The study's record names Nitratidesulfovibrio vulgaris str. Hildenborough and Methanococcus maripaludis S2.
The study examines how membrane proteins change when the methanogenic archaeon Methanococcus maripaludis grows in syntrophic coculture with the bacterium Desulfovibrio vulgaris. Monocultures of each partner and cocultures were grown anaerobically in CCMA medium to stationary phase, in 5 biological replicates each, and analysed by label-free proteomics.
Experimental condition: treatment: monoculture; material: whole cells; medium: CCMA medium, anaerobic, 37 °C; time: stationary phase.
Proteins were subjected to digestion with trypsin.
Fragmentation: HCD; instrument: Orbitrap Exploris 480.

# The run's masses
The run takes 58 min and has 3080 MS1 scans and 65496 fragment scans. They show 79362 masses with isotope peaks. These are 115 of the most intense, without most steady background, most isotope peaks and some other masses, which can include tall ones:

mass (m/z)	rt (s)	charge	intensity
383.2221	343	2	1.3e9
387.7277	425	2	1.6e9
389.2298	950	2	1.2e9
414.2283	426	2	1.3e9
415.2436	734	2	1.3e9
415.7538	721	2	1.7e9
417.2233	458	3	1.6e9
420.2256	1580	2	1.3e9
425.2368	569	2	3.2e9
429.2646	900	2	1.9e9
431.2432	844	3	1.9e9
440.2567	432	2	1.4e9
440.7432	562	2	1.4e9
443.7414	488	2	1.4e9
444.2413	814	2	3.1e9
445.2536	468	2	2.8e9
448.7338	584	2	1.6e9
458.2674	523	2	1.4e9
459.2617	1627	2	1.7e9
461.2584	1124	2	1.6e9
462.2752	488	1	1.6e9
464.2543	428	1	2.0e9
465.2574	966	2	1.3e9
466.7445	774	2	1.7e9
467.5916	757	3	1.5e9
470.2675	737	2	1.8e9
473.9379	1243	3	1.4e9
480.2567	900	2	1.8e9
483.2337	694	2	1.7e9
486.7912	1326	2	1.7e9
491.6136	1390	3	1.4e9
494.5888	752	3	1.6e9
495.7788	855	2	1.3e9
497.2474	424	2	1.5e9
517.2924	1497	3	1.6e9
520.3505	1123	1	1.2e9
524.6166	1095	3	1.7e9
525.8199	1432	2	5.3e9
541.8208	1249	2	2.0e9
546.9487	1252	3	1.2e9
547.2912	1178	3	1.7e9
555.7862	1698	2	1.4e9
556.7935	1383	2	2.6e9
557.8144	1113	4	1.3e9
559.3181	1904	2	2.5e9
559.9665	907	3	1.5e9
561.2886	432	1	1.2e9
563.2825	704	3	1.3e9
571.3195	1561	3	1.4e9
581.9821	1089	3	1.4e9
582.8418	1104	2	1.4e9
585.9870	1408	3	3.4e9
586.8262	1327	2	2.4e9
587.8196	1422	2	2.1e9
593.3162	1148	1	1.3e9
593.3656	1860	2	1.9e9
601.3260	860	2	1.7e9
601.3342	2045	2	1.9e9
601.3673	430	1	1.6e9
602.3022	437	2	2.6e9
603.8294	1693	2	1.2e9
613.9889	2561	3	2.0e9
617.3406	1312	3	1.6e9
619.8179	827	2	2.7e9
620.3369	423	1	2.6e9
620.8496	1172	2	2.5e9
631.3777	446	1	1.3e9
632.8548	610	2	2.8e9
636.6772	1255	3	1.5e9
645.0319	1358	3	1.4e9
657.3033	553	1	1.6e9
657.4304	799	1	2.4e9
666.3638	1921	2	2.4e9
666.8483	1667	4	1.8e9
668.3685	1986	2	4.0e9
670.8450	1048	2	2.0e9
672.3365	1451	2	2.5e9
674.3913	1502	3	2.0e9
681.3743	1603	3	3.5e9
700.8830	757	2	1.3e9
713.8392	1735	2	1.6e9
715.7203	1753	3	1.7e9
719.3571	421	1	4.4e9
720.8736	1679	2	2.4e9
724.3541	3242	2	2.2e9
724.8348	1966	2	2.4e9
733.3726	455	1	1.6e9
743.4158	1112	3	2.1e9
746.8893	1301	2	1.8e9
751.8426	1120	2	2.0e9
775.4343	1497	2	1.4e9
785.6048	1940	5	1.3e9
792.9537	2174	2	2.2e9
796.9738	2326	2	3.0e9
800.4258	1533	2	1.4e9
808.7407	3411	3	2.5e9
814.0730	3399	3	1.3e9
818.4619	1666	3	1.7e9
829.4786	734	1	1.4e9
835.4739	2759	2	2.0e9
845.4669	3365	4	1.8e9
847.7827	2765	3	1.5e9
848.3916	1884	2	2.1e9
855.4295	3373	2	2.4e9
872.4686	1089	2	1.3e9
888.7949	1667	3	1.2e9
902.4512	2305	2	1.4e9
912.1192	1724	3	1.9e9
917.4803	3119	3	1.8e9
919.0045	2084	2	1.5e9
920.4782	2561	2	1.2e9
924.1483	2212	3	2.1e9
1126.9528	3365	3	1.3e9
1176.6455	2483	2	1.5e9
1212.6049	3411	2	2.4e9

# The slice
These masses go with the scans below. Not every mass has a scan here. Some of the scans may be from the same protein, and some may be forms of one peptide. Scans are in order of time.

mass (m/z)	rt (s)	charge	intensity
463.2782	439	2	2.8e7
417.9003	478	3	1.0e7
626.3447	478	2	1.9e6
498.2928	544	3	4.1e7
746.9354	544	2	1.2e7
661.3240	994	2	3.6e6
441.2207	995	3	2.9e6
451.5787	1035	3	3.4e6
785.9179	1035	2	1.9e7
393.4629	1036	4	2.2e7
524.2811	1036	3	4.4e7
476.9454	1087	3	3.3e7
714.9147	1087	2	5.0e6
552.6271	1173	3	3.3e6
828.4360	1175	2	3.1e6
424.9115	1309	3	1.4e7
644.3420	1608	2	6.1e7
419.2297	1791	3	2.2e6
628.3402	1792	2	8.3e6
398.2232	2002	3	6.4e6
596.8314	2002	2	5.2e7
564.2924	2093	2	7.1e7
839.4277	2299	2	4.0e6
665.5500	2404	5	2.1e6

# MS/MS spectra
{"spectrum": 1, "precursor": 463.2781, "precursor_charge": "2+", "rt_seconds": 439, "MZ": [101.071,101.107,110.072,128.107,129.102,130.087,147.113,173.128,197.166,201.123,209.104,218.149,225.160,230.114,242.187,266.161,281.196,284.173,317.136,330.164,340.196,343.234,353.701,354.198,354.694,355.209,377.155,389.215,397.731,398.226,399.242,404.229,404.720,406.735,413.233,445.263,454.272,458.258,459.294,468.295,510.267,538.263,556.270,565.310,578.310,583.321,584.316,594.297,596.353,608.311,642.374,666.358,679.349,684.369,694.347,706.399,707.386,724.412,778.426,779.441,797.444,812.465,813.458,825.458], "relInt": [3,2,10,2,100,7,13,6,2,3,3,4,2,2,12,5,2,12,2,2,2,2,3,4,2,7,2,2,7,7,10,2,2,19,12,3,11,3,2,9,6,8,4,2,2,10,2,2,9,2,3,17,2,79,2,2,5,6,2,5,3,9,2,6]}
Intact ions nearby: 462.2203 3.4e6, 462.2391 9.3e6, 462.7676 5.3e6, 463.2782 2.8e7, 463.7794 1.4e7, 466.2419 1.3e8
Putative peptide: LKTDIAHK
Probability: 99%
Protein: Glutamate--tRNA ligase (gltX, Q6LYI0)
Peak labels: y1 147.11, y2 284.17, y3 355.21, y4 468.30, y5 583.32, y6 684.37, y7 812.47, y7++ 406.74, b2 242.19, b3 343.23, b4 458.26, b7 779.44, y1-H2O 129.10, y1-NH3 130.09, y2-H2O 266.16, y5-H2O 565.31, y6-H2O 666.36, y7-H2O++ 397.73, y7-NH3++ 398.23, b2-NH3 225.16, p-H2O++ 454.27, int AH 209.10, int TDI 330.16, immonium K 101.11, immonium H 110.07

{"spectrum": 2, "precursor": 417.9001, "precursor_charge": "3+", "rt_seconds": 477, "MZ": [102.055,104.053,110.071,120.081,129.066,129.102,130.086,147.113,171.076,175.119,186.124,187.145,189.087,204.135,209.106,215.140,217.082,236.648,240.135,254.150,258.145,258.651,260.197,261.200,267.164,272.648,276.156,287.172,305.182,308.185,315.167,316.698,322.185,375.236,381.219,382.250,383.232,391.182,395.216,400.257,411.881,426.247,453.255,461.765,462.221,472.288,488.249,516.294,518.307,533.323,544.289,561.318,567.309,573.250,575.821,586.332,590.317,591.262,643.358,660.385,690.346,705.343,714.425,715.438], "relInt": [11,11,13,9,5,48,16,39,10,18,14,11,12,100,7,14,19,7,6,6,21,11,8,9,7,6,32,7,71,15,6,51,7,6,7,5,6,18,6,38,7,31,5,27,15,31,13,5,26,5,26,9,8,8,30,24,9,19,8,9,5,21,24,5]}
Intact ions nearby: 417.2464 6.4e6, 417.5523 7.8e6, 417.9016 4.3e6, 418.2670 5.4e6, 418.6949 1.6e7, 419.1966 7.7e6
Putative peptide: TDIAHKNPSIR
Probability: 99%
Protein: Glutamate--tRNA ligase (gltX, Q6LYI0)
Peak labels: y1 175.12, y3 375.24, y4 472.29, y4++ 236.65, y5 586.33, y6 714.43, y7++ 426.25, y8++ 461.77, y9++ 518.31, y10++ 575.82, b2 217.08, y8-NH3++ 453.26, y10-NH3++ 567.31, a2 189.09, int IAH 322.19, immonium H 110.07

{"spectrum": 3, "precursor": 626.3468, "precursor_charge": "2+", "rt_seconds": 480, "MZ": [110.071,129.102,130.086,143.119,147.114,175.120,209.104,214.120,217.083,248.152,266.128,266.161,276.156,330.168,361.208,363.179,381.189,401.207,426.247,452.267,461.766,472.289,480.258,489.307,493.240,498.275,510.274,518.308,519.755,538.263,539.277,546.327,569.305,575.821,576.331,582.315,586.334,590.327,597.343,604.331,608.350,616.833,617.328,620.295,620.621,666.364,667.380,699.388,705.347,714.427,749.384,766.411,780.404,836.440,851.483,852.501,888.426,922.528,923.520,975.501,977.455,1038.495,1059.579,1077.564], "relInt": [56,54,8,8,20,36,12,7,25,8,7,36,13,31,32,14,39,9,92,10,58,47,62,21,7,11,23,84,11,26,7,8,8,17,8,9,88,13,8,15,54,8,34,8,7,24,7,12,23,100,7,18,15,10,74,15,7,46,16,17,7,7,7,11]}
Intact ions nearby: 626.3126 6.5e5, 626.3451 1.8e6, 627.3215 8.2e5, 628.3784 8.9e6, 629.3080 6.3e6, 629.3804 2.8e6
Same neutral mass as scan 2, at another charge and at about the same time. The peaks in common include scan 2's y1, y4, y5, y6, y7++, y8++, y9++ and y10++.
Putative peptide: TDIAHKNPSIR
Probability: 99%
Protein: Glutamate--tRNA ligase (gltX, Q6LYI0)
Peak labels: y1 175.12, y4 472.29, y5 586.33, y6 714.43, y7 851.48, y7++ 426.25, y8 922.53, y8++ 461.77, y9++ 518.31, y10++ 575.82, b2 217.08, b3 330.17, b4 401.21, b5 538.26, b6 666.36, b7 780.40, b10 1077.56, y5-NH3 569.31, int AH 209.10, int HK 266.16, immonium H 110.07

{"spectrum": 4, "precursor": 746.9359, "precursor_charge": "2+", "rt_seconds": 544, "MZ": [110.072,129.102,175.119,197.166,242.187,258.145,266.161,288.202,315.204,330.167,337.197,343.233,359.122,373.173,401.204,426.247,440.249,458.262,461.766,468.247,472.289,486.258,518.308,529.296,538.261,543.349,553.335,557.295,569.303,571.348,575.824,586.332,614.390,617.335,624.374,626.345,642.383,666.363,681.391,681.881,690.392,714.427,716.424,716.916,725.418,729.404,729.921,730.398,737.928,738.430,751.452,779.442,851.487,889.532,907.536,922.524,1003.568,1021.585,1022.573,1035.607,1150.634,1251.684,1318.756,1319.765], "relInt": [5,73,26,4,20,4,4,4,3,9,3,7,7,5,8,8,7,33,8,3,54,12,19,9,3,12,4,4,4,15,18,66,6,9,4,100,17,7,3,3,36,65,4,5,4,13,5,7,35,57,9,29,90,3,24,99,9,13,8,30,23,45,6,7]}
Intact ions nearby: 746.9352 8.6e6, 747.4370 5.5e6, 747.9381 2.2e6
Against scan 3, the neutral mass is about 241.18 Da heavier. Recurring here: scan 3's y5, y6, y7, y7++, y8, y8++, y9++ and y10++. Shifted by that mass: that scan's b2 to 458.26 (b4 here), b3 to 571.35 (b5 here), b4 to 642.38 (b6 here), b5 to 779.44 (b7 here), b6 to 907.54 (b8 here).
Putative peptide: LKTDIAHKNPSIR
Probability: 99%
Protein: Glutamate--tRNA ligase (gltX, Q6LYI0)
Peak labels: y1 175.12, y2 288.20, y4 472.29, y5 586.33, y6 714.43, y7 851.49, y7++ 426.25, y8 922.52, y8++ 461.77, y9 1035.61, y9++ 518.31, y10 1150.63, y10++ 575.82, y11 1251.68, y11++ 626.35, y12++ 690.39, b2 242.19, b3 343.23, b4 458.26, b5 571.35, b6 642.38, b7 779.44, b8 907.54, b9 1021.59, b12 1318.76, y5-NH3 569.30, y11-H2O++ 617.34, y12-H2O++ 681.39, y12-NH3++ 681.88, b4-H2O 440.25, b5-H2O 553.34, b6-H2O 624.37, b8-H2O 889.53, b9-H2O 1003.57, a5 543.35, a6 614.39, a7 751.45, p-H2O++ 737.93, int HK 266.16, int TDI 330.17, int AHK 337.20, int TDIA 401.20, immonium H 110.07, p-H2O++ 13C 738.43, b12 13C 1319.77

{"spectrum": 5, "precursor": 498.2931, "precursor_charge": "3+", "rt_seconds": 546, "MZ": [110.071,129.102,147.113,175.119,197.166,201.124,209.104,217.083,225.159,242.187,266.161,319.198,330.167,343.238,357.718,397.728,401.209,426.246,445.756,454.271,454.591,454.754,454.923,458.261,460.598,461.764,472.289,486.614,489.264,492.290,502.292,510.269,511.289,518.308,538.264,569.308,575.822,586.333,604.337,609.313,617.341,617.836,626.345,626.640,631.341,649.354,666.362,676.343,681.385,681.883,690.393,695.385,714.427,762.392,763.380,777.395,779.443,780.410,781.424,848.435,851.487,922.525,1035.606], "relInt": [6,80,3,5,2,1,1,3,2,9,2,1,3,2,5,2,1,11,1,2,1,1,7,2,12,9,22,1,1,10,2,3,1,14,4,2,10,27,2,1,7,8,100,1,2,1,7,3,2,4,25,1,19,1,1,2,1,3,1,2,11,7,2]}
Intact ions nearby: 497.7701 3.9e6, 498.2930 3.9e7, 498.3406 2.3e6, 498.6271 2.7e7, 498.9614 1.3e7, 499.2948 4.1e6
Same neutral mass as scan 4, at another charge and at about the same time. Shared peaks include that scan's y7++, y8, y8++, y9, y9++, y10++, y11++ and y12++.
Putative peptide: LKTDIAHKNPSIR
Probability: 99%
Protein: Glutamate--tRNA ligase (gltX, Q6LYI0)
Peak labels: y1 175.12, y4 472.29, y5 586.33, y6 714.43, y6++ 357.72, y7 851.49, y7++ 426.25, y8 922.53, y8++ 461.76, y9 1035.61, y9++ 518.31, y10++ 575.82, y11++ 626.35, y12++ 690.39, y12+++ 460.60, b2 242.19, b3 343.24, b4 458.26, b7 779.44, b8++ 454.27, b9++ 511.29, y5-NH3 569.31, y11-H2O++ 617.34, y11-NH3++ 617.84, y12-H2O++ 681.39, y12-NH3++ 681.88, b2-NH3 225.16, b8-NH3++ 445.76, b9-H2O++ 502.29, p-H2O+++ 492.29, int SI 201.12, int AH 209.10, int TD 217.08, int HK 266.16, int TDI 330.17, immonium H 110.07

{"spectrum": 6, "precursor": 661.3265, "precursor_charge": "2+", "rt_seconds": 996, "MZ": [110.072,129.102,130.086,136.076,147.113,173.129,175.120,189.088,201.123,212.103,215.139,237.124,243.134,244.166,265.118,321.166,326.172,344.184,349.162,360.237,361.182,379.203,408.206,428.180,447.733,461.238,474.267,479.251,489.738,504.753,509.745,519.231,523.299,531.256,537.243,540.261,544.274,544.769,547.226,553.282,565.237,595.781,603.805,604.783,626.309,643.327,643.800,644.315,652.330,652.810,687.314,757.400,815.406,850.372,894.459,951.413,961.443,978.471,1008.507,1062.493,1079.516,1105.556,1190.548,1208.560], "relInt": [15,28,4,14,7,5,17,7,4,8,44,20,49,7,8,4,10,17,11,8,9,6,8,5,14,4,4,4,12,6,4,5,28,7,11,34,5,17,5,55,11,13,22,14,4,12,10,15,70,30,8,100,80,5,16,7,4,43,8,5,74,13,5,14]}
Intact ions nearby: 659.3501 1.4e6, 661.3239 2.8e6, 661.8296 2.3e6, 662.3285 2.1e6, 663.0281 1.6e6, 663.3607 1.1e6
Putative peptide: LETYYEYGRK
Probability: 99%
Protein: Glutamate--tRNA ligase (gltX, Q6LYI0)
Peak labels: y1 147.11, y3 360.24, y4 523.30, y6 815.41, y6++ 408.21, y7 978.47, y7++ 489.74, y8 1079.52, y8++ 540.26, y9 1208.56, y9++ 604.78, b2 243.13, b3 344.18, y1-H2O 129.10, y1-NH3 130.09, y7-NH3 961.44, y8-NH3 1062.49, y8-H2O++ 531.26, y9-H2O 1190.55, y9-H2O++ 595.78, b3-H2O 326.17, a2 215.14, p-NH3++ 652.81, int TY-CO 237.12, int TY 265.12, int TYY 428.18, immonium Y 136.08

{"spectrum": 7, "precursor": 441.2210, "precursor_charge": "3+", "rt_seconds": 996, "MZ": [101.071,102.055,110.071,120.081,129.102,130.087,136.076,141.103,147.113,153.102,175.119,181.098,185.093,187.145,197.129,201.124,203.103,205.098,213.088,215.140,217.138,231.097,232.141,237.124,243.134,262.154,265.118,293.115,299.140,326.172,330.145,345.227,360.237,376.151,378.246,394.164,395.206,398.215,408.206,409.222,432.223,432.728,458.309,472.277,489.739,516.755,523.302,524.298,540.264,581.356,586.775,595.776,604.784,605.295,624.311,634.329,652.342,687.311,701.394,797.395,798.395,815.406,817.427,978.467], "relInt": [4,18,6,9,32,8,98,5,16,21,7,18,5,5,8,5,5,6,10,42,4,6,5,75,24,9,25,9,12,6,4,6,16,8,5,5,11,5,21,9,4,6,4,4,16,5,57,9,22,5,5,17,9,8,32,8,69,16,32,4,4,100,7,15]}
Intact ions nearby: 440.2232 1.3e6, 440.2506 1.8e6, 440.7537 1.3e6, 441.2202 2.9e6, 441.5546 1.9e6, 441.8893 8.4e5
Same neutral mass as scan 6, in a different charge state and at about the same time. The peaks in common include scan 6's y3, y4, y6, y6++, y7, y7++, y8++ and y9++.
Putative peptide: LETYYEYGRK
Probability: 99%
Protein: Glutamate--tRNA ligase (gltX, Q6LYI0)
Peak labels: y1 147.11, y3 360.24, y4 523.30, y4++ 262.15, y5 652.34, y6 815.41, y6++ 408.21, y7 978.47, y7++ 489.74, y8++ 540.26, y9++ 604.78, b2 243.13, y1-H2O 129.10, y1-NH3 130.09, y5-H2O 634.33, y6-H2O 797.40, y9-H2O++ 595.78, b3-H2O 326.17, a2 215.14, int ET-CO 203.10, int ET-H2O 213.09, int ET 231.10, int TY-CO 237.12, int TY 265.12, int YE 293.12, int ETY-H2O 376.15, int ETY 394.16, immonium E 102.06, immonium Y 136.08, y6-H2O 13C 798.40

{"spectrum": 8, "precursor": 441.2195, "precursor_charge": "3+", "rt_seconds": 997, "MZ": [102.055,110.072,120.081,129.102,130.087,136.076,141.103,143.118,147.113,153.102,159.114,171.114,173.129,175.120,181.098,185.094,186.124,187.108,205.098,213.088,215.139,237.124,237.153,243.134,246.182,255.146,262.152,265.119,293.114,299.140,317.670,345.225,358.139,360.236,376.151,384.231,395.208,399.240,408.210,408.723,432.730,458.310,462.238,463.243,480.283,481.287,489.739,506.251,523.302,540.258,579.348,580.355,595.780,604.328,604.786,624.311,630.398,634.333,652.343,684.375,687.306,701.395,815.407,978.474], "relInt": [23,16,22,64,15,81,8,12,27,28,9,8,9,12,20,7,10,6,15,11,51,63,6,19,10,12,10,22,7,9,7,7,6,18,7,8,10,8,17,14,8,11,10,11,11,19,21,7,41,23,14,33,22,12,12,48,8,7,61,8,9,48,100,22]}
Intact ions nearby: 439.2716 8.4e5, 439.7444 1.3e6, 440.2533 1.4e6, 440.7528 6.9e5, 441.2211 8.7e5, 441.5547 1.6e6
Same neutral mass as scan 6, in a different charge state and at about the same time. Shared peaks include that scan's y3, y4, y6, y6++, y7, y7++, y8++ and y9++.
Putative peptide: LETYYEYGRK
Probability: 99%
Protein: Glutamate--tRNA ligase (gltX, Q6LYI0)
Peak labels: y1 147.11, y3 360.24, y4 523.30, y4++ 262.15, y5 652.34, y6 815.41, y6++ 408.21, y7 978.47, y7++ 489.74, y8++ 540.26, y9++ 604.79, b2 243.13, y1-H2O 129.10, y1-NH3 130.09, y5-H2O 634.33, y5-H2O++ 317.67, y9-H2O++ 595.78, a2 215.14, int TY-CO 237.12, int TY 265.12, int YE 293.11, immonium E 102.06, immonium Y 136.08

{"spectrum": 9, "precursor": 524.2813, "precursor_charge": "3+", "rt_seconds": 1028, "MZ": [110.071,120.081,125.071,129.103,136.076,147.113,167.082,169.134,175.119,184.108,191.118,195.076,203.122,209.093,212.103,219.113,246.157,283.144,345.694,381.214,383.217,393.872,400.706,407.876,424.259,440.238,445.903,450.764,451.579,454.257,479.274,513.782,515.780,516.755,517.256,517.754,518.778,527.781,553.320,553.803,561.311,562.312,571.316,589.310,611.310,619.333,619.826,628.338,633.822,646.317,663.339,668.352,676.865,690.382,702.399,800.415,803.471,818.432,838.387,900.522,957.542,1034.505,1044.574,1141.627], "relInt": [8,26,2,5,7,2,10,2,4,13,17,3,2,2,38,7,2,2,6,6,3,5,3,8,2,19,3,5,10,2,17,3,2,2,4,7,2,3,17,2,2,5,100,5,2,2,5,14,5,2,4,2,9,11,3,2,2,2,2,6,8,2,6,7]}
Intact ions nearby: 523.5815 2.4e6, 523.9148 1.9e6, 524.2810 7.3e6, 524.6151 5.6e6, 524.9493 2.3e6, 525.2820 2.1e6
Putative peptide: FAPNPSGPLHIGHAR
Probability: 99%
Protein: Glutamate--tRNA ligase (gltX, Q6LYI0)
Peak labels: y1 175.12, y2 246.16, y3 383.22, y4 440.24, y5 553.32, y6 690.38, y6++ 345.69, y7 803.47, y8 900.52, y8++ 450.76, y9 957.54, y9++ 479.27, y10 1044.57, y11 1141.63, y11++ 571.32, y12++ 628.34, y13++ 676.87, y13+++ 451.58, b2 219.11, b13++ 663.34, y10-H2O++ 513.78, y11-H2O++ 562.31, y12-H2O++ 619.33, y12-NH3++ 619.83, y13-NH3++ 668.35, a2 191.12, int PN-CO 184.11, int PN 212.10, int APN 283.14, int PSGPLH 589.31, immonium H 110.07, immonium F 120.08

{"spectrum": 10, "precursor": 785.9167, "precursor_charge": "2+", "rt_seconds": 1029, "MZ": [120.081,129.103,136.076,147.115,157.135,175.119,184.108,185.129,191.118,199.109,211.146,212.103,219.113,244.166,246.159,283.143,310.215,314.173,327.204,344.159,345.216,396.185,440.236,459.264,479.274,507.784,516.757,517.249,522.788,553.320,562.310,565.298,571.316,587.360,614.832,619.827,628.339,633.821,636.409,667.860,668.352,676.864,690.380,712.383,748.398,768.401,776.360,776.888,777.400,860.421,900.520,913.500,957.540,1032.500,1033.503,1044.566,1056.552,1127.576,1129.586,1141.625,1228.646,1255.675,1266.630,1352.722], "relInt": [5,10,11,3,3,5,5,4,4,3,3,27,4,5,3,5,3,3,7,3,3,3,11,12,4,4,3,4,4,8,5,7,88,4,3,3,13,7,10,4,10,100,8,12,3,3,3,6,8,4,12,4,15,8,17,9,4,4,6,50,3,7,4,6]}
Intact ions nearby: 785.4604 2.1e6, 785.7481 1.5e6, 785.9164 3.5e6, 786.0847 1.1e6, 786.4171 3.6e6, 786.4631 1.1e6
Same neutral mass as scan 9, at another charge and at about the same time. The peaks in common include that scan's y8, y9, y9++, y10, y11, y11++, y12++ and y13++.
Putative peptide: FAPNPSGPLHIGHAR
Probability: 99%
Protein: Glutamate--tRNA ligase (gltX, Q6LYI0)
Peak labels: y1 175.12, y2 246.16, y4 440.24, y5 553.32, y6 690.38, y8 900.52, y9 957.54, y9++ 479.27, y10 1044.57, y10++ 522.79, y11 1141.63, y11++ 571.32, y12 1255.68, y12++ 628.34, y13 1352.72, y13++ 676.86, y14++ 712.38, b2 219.11, y11-H2O++ 562.31, y12-NH3++ 619.83, y13-H2O++ 667.86, y13-NH3++ 668.35, a2 191.12, p-NH3++ 777.40, int PN-CO 184.11, int PL 211.15, int PN 212.10, int APN 283.14, immonium F 120.08

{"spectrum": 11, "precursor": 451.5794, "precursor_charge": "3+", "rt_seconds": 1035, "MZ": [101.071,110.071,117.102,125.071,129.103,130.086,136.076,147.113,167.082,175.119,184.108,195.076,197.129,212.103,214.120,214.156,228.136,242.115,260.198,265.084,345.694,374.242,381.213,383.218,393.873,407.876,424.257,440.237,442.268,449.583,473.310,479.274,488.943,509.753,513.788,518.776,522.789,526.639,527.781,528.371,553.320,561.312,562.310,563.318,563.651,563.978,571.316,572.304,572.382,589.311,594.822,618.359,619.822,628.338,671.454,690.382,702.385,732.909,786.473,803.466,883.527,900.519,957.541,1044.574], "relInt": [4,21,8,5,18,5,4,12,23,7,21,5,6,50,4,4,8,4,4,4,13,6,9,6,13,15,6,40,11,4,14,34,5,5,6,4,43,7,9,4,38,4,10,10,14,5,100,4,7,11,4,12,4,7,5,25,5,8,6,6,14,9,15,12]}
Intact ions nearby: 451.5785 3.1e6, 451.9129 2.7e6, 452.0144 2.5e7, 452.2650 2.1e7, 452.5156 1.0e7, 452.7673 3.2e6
Relative to scan 10, this peptide measures about 218.10 Da lighter. The two peak together, so the shorter may have broken off the longer in the ion source. Recurring here: scan 10's y6, y8, y9, y9++, y10, y10++, y11++ and y12++.
Putative peptide: PNPSGPLHIGHAR
Probability: 99%
Protein: Glutamate--tRNA ligase (gltX, Q6LYI0)
Peak labels: y1 175.12, y3 383.22, y4 440.24, y5 553.32, y6 690.38, y6++ 345.69, y7 803.47, y8 900.52, y9 957.54, y9++ 479.27, y10 1044.57, y10++ 522.79, y11++ 571.32, y11+++ 381.21, y12++ 628.34, b2 212.10, y10-H2O++ 513.79, y11-H2O++ 562.31, y12-NH3++ 619.82, b2-NH3 195.08, a2 184.11, int PSG 242.12, int PSGPLH 589.31, immonium H 110.07

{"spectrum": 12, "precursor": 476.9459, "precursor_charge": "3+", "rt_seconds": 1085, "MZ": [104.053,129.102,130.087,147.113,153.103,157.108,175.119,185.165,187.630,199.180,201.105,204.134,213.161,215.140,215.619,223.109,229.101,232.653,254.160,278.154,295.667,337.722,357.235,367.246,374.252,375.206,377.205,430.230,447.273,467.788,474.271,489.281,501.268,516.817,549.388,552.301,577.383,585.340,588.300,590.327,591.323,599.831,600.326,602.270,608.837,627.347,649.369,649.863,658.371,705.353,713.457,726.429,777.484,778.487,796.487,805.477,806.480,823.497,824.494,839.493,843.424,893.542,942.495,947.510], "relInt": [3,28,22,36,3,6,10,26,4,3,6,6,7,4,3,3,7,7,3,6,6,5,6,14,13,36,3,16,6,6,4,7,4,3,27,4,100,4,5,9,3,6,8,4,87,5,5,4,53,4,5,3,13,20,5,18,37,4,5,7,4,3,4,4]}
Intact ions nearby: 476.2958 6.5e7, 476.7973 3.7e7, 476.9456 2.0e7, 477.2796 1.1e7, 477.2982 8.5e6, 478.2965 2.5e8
Putative peptide: LVLRLEDTDAKR
Probability: 99%
Protein: Glutamate--tRNA ligase (gltX, Q6LYI0)
Peak labels: y1 175.12, y3 374.25, y3++ 187.63, y4 489.28, y5 590.33, y5++ 295.67, y6 705.35, y9++ 552.30, y10++ 608.84, y11++ 658.37, b2 213.16, b7 839.49, y1-H2O 157.11, y10-H2O++ 599.83, y10-NH3++ 600.33, y11-H2O++ 649.37, y11-NH3++ 649.86, a2 185.17
Probable co-eluting peptide: RPLPLPMK (2+, m/z 476.30): y1 147.11, b2 254.16, y2 278.15, b3 367.25, y3 375.21, b5 577.38, b7 805.48

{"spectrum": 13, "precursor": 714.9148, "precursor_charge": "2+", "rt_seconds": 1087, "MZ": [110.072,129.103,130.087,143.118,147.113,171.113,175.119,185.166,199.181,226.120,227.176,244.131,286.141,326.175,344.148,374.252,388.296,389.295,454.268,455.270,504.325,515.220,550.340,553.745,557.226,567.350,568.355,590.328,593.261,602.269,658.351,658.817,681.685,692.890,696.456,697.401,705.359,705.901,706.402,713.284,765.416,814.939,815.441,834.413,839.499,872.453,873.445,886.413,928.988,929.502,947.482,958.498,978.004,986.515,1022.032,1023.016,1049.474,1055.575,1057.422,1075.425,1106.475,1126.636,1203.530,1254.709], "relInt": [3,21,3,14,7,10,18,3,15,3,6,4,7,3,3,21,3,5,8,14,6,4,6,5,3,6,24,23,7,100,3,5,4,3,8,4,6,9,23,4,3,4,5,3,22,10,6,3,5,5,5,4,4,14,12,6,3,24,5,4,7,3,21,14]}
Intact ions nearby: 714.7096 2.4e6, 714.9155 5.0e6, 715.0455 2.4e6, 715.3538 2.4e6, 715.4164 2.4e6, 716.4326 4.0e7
The same neutral mass as scan 12, in a different charge state and at about the same time. Recurring here: scan 12's b7, y1, y3, y5 and y6.
Putative peptide: LVLRLEDTDAKR
Probability: 90%
Protein: Glutamate--tRNA ligase (gltX, Q6LYI0)
Peak labels: y1 175.12, y3 374.25, y5 590.33, y6 705.36, y8 947.48, b7 839.50, b9 1055.58, b11 1254.71, a2 185.17, p-NH3++ 706.40

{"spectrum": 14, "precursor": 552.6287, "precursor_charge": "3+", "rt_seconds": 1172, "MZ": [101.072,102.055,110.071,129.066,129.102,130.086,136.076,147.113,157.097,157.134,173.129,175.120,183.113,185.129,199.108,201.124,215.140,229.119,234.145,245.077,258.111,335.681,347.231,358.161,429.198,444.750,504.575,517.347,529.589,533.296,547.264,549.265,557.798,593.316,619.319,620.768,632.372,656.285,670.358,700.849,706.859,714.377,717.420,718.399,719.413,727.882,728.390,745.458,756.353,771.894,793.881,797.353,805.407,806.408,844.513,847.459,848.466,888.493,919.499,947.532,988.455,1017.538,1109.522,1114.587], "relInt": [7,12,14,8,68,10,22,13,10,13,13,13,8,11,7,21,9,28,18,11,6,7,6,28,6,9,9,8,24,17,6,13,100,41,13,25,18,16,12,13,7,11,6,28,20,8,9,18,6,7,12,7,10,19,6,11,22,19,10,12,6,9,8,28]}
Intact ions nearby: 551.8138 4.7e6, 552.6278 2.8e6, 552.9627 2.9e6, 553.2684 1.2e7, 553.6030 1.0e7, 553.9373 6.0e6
Putative peptide: LDELAPEGLGQKTER
Probability: 50%
Lower-ranked matches: LDEIAPEGLGQKTER (50%)
The I/L forms fit the peaks equally well.
Protein: Glutamate--tRNA ligase (gltX, Q6LYI0)
Peak labels for the leading candidate: y1 175.12, y8 888.49, y8++ 444.75, y9 1017.54, y10 1114.59, y10++ 557.80, y11++ 593.32, y13++ 714.38, y14++ 771.89, b2 229.12, b3 358.16, a2 201.12, int DELA 429.20, immonium Q 101.07, immonium E 102.06
Probable co-eluting peptide: AGEYKEFYHDAISK (3+, m/z 553.27): b2 129.07, y1 147.11, y2 234.15, b3 258.11, y3 347.23, y5 533.30, b5 549.27, y6 670.36, y9 1109.52

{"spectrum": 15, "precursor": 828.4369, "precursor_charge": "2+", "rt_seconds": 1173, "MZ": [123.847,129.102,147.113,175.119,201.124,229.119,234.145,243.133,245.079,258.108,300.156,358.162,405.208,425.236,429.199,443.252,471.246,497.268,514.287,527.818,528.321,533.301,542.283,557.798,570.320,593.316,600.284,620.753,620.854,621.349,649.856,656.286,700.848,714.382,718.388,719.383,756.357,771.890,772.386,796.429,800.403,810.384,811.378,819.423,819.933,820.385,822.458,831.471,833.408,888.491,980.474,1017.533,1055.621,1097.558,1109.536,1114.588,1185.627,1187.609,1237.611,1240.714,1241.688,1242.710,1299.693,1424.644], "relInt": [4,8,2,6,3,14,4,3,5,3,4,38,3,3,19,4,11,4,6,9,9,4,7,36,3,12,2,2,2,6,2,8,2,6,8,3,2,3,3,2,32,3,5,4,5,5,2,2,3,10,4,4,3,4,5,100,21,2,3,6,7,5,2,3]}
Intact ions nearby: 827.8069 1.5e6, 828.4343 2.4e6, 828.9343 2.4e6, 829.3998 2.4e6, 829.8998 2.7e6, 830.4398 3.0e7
Putative peptide: LDELAPEGLGQKTER
Probability: 50%
Lower-ranked matches: LDEIAPEGLGQKTER (50%)
The I/L forms fit the peaks equally well.
Protein: Glutamate--tRNA ligase (gltX, Q6LYI0)
Peak labels for the leading candidate: y1 175.12, y3 405.21, y4 533.30, y6 718.39, y7 831.47, y8 888.49, y9 1017.53, y10 1114.59, y10++ 557.80, y11 1185.63, y11++ 593.32, y12++ 649.86, y13++ 714.38, y14++ 771.89, b2 229.12, b3 358.16, b4 471.25, b5 542.28, y10-NH3 1097.56, a2 201.12, a4 443.25, a5 514.29, p-H2O++ 819.42, int EL 243.13, int DE 245.08, int EGL 300.16, int DELA 429.20, y14++ 13C 772.39

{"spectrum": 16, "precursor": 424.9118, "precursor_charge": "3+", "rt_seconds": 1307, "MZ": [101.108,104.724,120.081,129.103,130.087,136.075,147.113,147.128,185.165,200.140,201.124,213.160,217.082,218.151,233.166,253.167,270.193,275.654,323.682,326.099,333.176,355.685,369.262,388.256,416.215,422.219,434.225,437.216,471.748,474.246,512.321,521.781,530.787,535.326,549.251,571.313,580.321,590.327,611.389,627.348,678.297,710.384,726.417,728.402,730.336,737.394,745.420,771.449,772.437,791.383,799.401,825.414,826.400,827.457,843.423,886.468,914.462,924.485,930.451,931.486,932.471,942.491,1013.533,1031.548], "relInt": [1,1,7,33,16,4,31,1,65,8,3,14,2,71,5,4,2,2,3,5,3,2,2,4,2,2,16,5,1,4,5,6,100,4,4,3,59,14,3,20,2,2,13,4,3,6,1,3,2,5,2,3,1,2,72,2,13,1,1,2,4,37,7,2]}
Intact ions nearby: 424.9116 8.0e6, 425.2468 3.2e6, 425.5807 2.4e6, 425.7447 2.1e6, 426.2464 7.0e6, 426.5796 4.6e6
Relative to scan 13, the neutral mass is about 156.10 Da lighter. Moved by the same mass: scan 13's y3 to 218.15 (y2 here), y5 to 434.23 (y4 here), y6 to 549.25 (y5 here), y8 to 791.38 (y7 here).
Putative peptide: LVLRLEDTDAK
Probability: 99%
Protein: Glutamate--tRNA ligase (gltX, Q6LYI0)
Peak labels: y1 147.11, y2 218.15, y3 333.18, y4 434.23, y5 549.25, y6 678.30, y7 791.38, y8++ 474.25, y9++ 530.79, y10++ 580.32, b2 213.16, y1-H2O 129.10, y1-NH3 130.09, y2-H2O 200.14, y2-NH3 201.12, y4-H2O 416.22, y8-NH3 930.45, y9-H2O++ 521.78, y10-H2O++ 571.31, b4-NH3++ 233.17, a2 185.17, int DT 217.08, int LR 270.19, int VLR 369.26, int LRLE 512.32, immonium K 101.11

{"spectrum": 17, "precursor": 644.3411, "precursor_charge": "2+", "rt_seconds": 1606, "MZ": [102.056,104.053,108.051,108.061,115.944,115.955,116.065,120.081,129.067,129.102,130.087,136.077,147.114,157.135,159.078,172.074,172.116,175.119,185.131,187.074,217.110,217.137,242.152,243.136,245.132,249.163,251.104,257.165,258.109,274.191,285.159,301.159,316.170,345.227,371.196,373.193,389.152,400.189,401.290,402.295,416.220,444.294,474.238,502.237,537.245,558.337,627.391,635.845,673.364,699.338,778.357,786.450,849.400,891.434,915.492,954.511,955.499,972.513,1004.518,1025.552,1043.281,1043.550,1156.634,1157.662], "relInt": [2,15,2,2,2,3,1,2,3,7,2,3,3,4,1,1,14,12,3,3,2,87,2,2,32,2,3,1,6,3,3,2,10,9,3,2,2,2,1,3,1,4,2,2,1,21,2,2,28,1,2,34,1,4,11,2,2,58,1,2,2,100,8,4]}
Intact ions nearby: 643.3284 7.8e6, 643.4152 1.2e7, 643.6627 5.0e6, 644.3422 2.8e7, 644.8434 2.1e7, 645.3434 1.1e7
Putative peptide: MLAGELDNVAVR
Probability: 99%
Protein: Glutamate--tRNA ligase (gltX, Q6LYI0)
Peak labels: y1 175.12, y2 274.19, y3 345.23, y4 444.29, y5 558.34, y6 673.36, y7 786.45, y8 915.49, y9 972.51, y10 1043.55, y11 1156.63, b2 245.13, b3 316.17, b4 373.19, b5 502.24, y2-NH3 257.17, y9-H2O 954.51, a2 217.14, a5 474.24, int AG 129.07, int LA-CO 157.14, int GE-CO 159.08, int LA 185.13, int GE 187.07, int LAG 242.15, int EL 243.14, int AGE 258.11, int NVA 285.16, int LAGE 371.20, immonium E 102.06, immonium M 104.05

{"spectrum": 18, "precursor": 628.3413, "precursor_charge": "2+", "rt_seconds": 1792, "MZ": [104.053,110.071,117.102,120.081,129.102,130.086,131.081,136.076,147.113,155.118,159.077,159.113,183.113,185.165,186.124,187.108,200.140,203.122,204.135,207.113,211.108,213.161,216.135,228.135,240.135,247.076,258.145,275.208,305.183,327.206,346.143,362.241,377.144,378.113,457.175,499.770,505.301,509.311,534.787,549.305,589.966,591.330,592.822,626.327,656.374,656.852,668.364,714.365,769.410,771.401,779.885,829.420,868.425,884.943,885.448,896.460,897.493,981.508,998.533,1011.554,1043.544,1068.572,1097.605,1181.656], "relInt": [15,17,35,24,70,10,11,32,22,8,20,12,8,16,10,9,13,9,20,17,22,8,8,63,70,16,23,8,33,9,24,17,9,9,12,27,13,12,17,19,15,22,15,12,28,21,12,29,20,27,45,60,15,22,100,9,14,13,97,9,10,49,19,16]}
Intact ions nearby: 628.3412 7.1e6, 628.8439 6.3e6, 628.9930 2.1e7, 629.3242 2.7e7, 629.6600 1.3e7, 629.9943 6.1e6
Putative peptide: ASVLNDFFSKK
Probability: 99%
Protein: Glutamate--tRNA ligase (gltX, Q6LYI0)
Peak labels: y1 147.11, y2 275.21, y3 362.24, y4 509.31, y5 656.37, y6 771.40, y7 885.45, y8 998.53, y8++ 499.77, y9 1097.61, y9++ 549.31, y10++ 592.82, b2 159.08, b3 258.15, y1-H2O 129.10, y1-NH3 130.09, y7-NH3 868.43, y8-NH3 981.51, b3-H2O 240.14, a2 131.08, int NDF 377.14, immonium F 120.08
Probable co-eluting peptide: VQVMDMLGNKTYSITGK (3+, m/z 628.99): y2 204.14, b2 228.14, y3 305.18, b3 327.21, y5 505.30, y6 668.36, y7 769.41, y9 1011.55, y10 1068.57, y11 1181.66

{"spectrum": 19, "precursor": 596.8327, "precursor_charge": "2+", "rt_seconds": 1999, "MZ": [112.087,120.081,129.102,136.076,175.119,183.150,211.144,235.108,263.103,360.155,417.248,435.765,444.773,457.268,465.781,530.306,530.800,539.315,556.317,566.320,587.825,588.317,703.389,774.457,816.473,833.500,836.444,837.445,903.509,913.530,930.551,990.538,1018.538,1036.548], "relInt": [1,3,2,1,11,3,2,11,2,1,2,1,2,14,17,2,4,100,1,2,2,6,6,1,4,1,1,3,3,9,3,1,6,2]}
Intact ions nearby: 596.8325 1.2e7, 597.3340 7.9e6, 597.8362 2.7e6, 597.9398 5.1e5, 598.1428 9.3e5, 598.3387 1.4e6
Putative peptide: DFPIFRIER
Probability: 99%
Protein: Glutamate--tRNA ligase (gltX, Q6LYI0)
Peak labels: y1 175.12, y3 417.25, y6 833.50, y7 930.55, y7++ 465.78, y8++ 539.32, b2 263.10, b3 360.16, b8 1018.54, y4-NH3 556.32, y5-NH3 703.39, y6-NH3 816.47, y7-NH3 913.53, y7-NH3++ 457.27, y8-H2O++ 530.31, y8-NH3++ 530.80, a2 235.11, a8 990.54, p-H2O++ 587.83, p-NH3++ 588.32, int PI-CO 183.15, int PI 211.14, immonium R-NH3 112.09, immonium F 120.08

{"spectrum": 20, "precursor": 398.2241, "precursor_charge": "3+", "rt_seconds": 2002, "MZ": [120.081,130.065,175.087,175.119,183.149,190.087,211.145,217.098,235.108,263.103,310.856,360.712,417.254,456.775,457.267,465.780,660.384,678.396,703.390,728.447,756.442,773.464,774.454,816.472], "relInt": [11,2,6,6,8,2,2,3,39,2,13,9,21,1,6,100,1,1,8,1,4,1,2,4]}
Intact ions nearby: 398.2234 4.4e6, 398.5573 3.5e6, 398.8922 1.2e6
The same neutral mass as scan 19, at another charge and at about the same time. Recurring here: that scan's b2, y1 and y7++.
Putative peptide: DFPIFRIER
Probability: 99%
Protein: Glutamate--tRNA ligase (gltX, Q6LYI0)
Peak labels: y1 175.12, y5++ 360.71, y7++ 465.78, y7+++ 310.86, b2 263.10, y5-NH3 703.39, y6-NH3 816.47, y7-H2O++ 456.78, y7-NH3++ 457.27, a2 235.11, int PI-CO 183.15, int PI 211.15, int PIFRIE 756.44, immonium F 120.08

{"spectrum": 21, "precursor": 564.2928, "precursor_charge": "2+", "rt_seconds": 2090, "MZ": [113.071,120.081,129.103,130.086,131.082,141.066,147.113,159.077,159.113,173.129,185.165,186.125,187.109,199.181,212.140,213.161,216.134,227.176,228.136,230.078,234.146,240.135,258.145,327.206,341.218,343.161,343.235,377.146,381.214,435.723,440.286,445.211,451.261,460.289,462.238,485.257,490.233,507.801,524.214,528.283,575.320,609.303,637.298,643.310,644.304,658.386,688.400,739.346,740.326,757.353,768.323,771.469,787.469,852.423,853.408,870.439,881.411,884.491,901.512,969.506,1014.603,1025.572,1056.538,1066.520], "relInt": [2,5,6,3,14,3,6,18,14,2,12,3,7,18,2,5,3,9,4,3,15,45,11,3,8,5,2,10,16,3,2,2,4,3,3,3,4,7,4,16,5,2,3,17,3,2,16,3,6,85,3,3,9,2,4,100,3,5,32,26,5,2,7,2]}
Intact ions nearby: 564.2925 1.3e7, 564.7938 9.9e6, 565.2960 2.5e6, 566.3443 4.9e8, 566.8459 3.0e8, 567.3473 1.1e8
Against scan 18, this peptide measures about 128.10 Da lighter. Recurring here: that scan's b2, b3 and y1. Moved by the same mass: that scan's y3 to 234.15 (y2 here), y4 to 381.21 (y3 here), y5 to 528.28 (y4 here), y6 to 643.31 (y5 here), y7 to 757.35 (y6 here).
Putative peptide: ASVLNDFFSK
Probability: 99%
Protein: Glutamate--tRNA ligase (gltX, Q6LYI0)
Peak labels: y1 147.11, y2 234.15, y3 381.21, y4 528.28, y5 643.31, y6 757.35, y7 870.44, y7++ 435.72, y8 969.51, y8++ 485.26, y9 1056.54, b2 159.08, b3 258.15, y1-H2O 129.10, y1-NH3 130.09, y2-H2O 216.13, y6-H2O 739.35, y6-NH3 740.33, y7-H2O 852.42, y7-NH3 853.41, b2-H2O 141.07, b3-H2O 240.14, a2 131.08, int SV-CO 159.11, int VL-CO 185.17, int SV 187.11, int VL 213.16, int LN 228.14, int ND 230.08, int VLN 327.21, int LND 343.16, int NDF 377.15, int LNDF 490.23, int NDFF 524.21, immonium F 120.08

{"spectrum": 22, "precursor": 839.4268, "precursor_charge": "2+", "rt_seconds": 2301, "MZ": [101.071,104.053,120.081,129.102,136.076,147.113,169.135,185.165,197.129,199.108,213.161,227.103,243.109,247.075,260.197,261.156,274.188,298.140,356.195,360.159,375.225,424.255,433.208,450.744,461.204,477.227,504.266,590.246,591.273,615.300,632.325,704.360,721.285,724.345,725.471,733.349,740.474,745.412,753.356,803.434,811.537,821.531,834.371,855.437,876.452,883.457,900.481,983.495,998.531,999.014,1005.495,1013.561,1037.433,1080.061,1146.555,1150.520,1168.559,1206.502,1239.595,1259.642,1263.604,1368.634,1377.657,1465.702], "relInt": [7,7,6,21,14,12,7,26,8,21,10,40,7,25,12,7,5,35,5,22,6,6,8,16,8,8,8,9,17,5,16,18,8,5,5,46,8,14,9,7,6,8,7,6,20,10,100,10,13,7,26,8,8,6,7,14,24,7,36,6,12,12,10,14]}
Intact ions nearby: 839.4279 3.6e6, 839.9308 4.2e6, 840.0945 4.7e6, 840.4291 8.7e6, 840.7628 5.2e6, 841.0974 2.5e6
Putative peptide: VLPEAYEMIQEDLK
Probability: 99%
Protein: Glutamate--tRNA ligase (gltX, Q6LYI0)
Peak labels: y1 147.11, y2 260.20, y3 375.23, y4 504.27, y5 632.33, y6 745.41, y7 876.45, y8 1005.50, y9 1168.56, y10 1239.60, y11 1368.63, y12 1465.70, y12++ 733.35, b2 213.16, y1-H2O 129.10, y5-NH3 615.30, y12-H2O++ 724.35, a2 185.17, int PEA 298.14, int PEAY 461.20, int PEAYE 590.25, int PEAYEM 721.29, immonium Q 101.07, immonium M 104.05, immonium Y 136.08
Probable co-eluting peptide: MDLYGDGREIINQLPVINSENK (3+, m/z 840.09): b2 247.08, y2 261.16, b3 360.16, y5 591.27, y6 704.36, y8 900.48, y9 1013.56, b9 1037.43, b10 1150.52, b11 1263.60, b12 1377.66

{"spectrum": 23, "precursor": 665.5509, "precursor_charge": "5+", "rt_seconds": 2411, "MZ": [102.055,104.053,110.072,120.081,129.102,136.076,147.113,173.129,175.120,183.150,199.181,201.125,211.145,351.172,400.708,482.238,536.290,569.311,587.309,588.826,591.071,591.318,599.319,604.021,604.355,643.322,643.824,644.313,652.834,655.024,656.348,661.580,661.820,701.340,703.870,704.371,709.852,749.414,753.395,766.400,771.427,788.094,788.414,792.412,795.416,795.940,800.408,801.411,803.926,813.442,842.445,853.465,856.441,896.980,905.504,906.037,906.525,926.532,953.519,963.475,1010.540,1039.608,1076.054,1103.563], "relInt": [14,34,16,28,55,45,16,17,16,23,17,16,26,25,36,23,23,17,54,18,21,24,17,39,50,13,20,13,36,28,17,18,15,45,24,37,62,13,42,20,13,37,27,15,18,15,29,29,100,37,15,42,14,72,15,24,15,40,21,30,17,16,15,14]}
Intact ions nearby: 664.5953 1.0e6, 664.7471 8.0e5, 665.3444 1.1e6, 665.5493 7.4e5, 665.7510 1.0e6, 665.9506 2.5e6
Putative peptide: NGTKYHVYPLMNLSVTVDDHLLGMTHVLR
Probability: 99%
Protein: Glutamate--tRNA ligase (gltX, Q6LYI0)
Peak labels: y1 175.12, y7 813.44, y8 926.53, y9 1039.61, y10++ 588.83, y12++ 703.87, y13++ 753.40, y14++ 803.93, y14+++ 536.29, y15++ 853.47, y15+++ 569.31, y16++ 896.98, y17++ 953.52, y18++ 1010.54, y19++ 1076.05, b6 701.34, b6++ 351.17, b7 800.41, b7++ 400.71, b8 963.48, b8++ 482.24, b10++ 587.31, b11++ 652.83, b12++ 709.85, b13++ 766.40, y7-H2O 795.42, b11-H2O++ 643.82, b11-NH3++ 644.31, int LS-CO 173.13, int PL-CO 183.15, int LS 201.13, int PL 211.15, int PLMNLS 656.35, immonium M 104.05, immonium H 110.07, immonium Y 136.08, y12++ 13C 704.37, b7 13C 801.41

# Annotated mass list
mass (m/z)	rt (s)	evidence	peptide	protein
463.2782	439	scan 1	LKTDIAHK	gltX
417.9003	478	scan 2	TDIAHKNPSIR	gltX
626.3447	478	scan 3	TDIAHKNPSIR	gltX
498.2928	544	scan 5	LKTDIAHKNPSIR	gltX
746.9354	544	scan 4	LKTDIAHKNPSIR	gltX
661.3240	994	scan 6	LETYYEYGRK	gltX
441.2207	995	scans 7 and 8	LETYYEYGRK	gltX
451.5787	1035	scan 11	PNPSGPLHIGHAR	gltX
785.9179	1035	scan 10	FAPNPSGPLHIGHAR	gltX
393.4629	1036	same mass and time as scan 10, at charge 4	FAPNPSGPLHIGHAR	gltX
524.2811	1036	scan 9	FAPNPSGPLHIGHAR	gltX
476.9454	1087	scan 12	LVLRLEDTDAKR	gltX
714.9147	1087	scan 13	LVLRLEDTDAKR	gltX
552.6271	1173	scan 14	LDELAPEGLGQKTER (I or L uncertain)	gltX
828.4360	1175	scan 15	LDELAPEGLGQKTER (I or L uncertain)	gltX
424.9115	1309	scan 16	LVLRLEDTDAK	gltX
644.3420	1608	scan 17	MLAGELDNVAVR	gltX
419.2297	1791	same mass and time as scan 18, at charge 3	ASVLNDFFSKK	gltX
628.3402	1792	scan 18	ASVLNDFFSKK	gltX
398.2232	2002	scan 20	DFPIFRIER	gltX
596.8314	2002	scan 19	DFPIFRIER	gltX
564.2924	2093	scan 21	ASVLNDFFSK	gltX
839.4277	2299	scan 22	VLPEAYEMIQEDLK	gltX
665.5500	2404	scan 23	NGTKYHVYPLMNLSVTVDDHLLGMTHVLR	gltX

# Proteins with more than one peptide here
- Scans 1, 2, 3, 4, 5, 6, 7, 8, 9, 10, 11, 12, 13, 14, 15, 16, 17, 18, 19, 20, 21, 22 and 23: 15 peptides of Glutamate--tRNA ligase (gltX, Q6LYI0). These scans cover residues 66-80, 98-123, 128-153, 169-178, 222-255 and 261-289 of its 555 residues.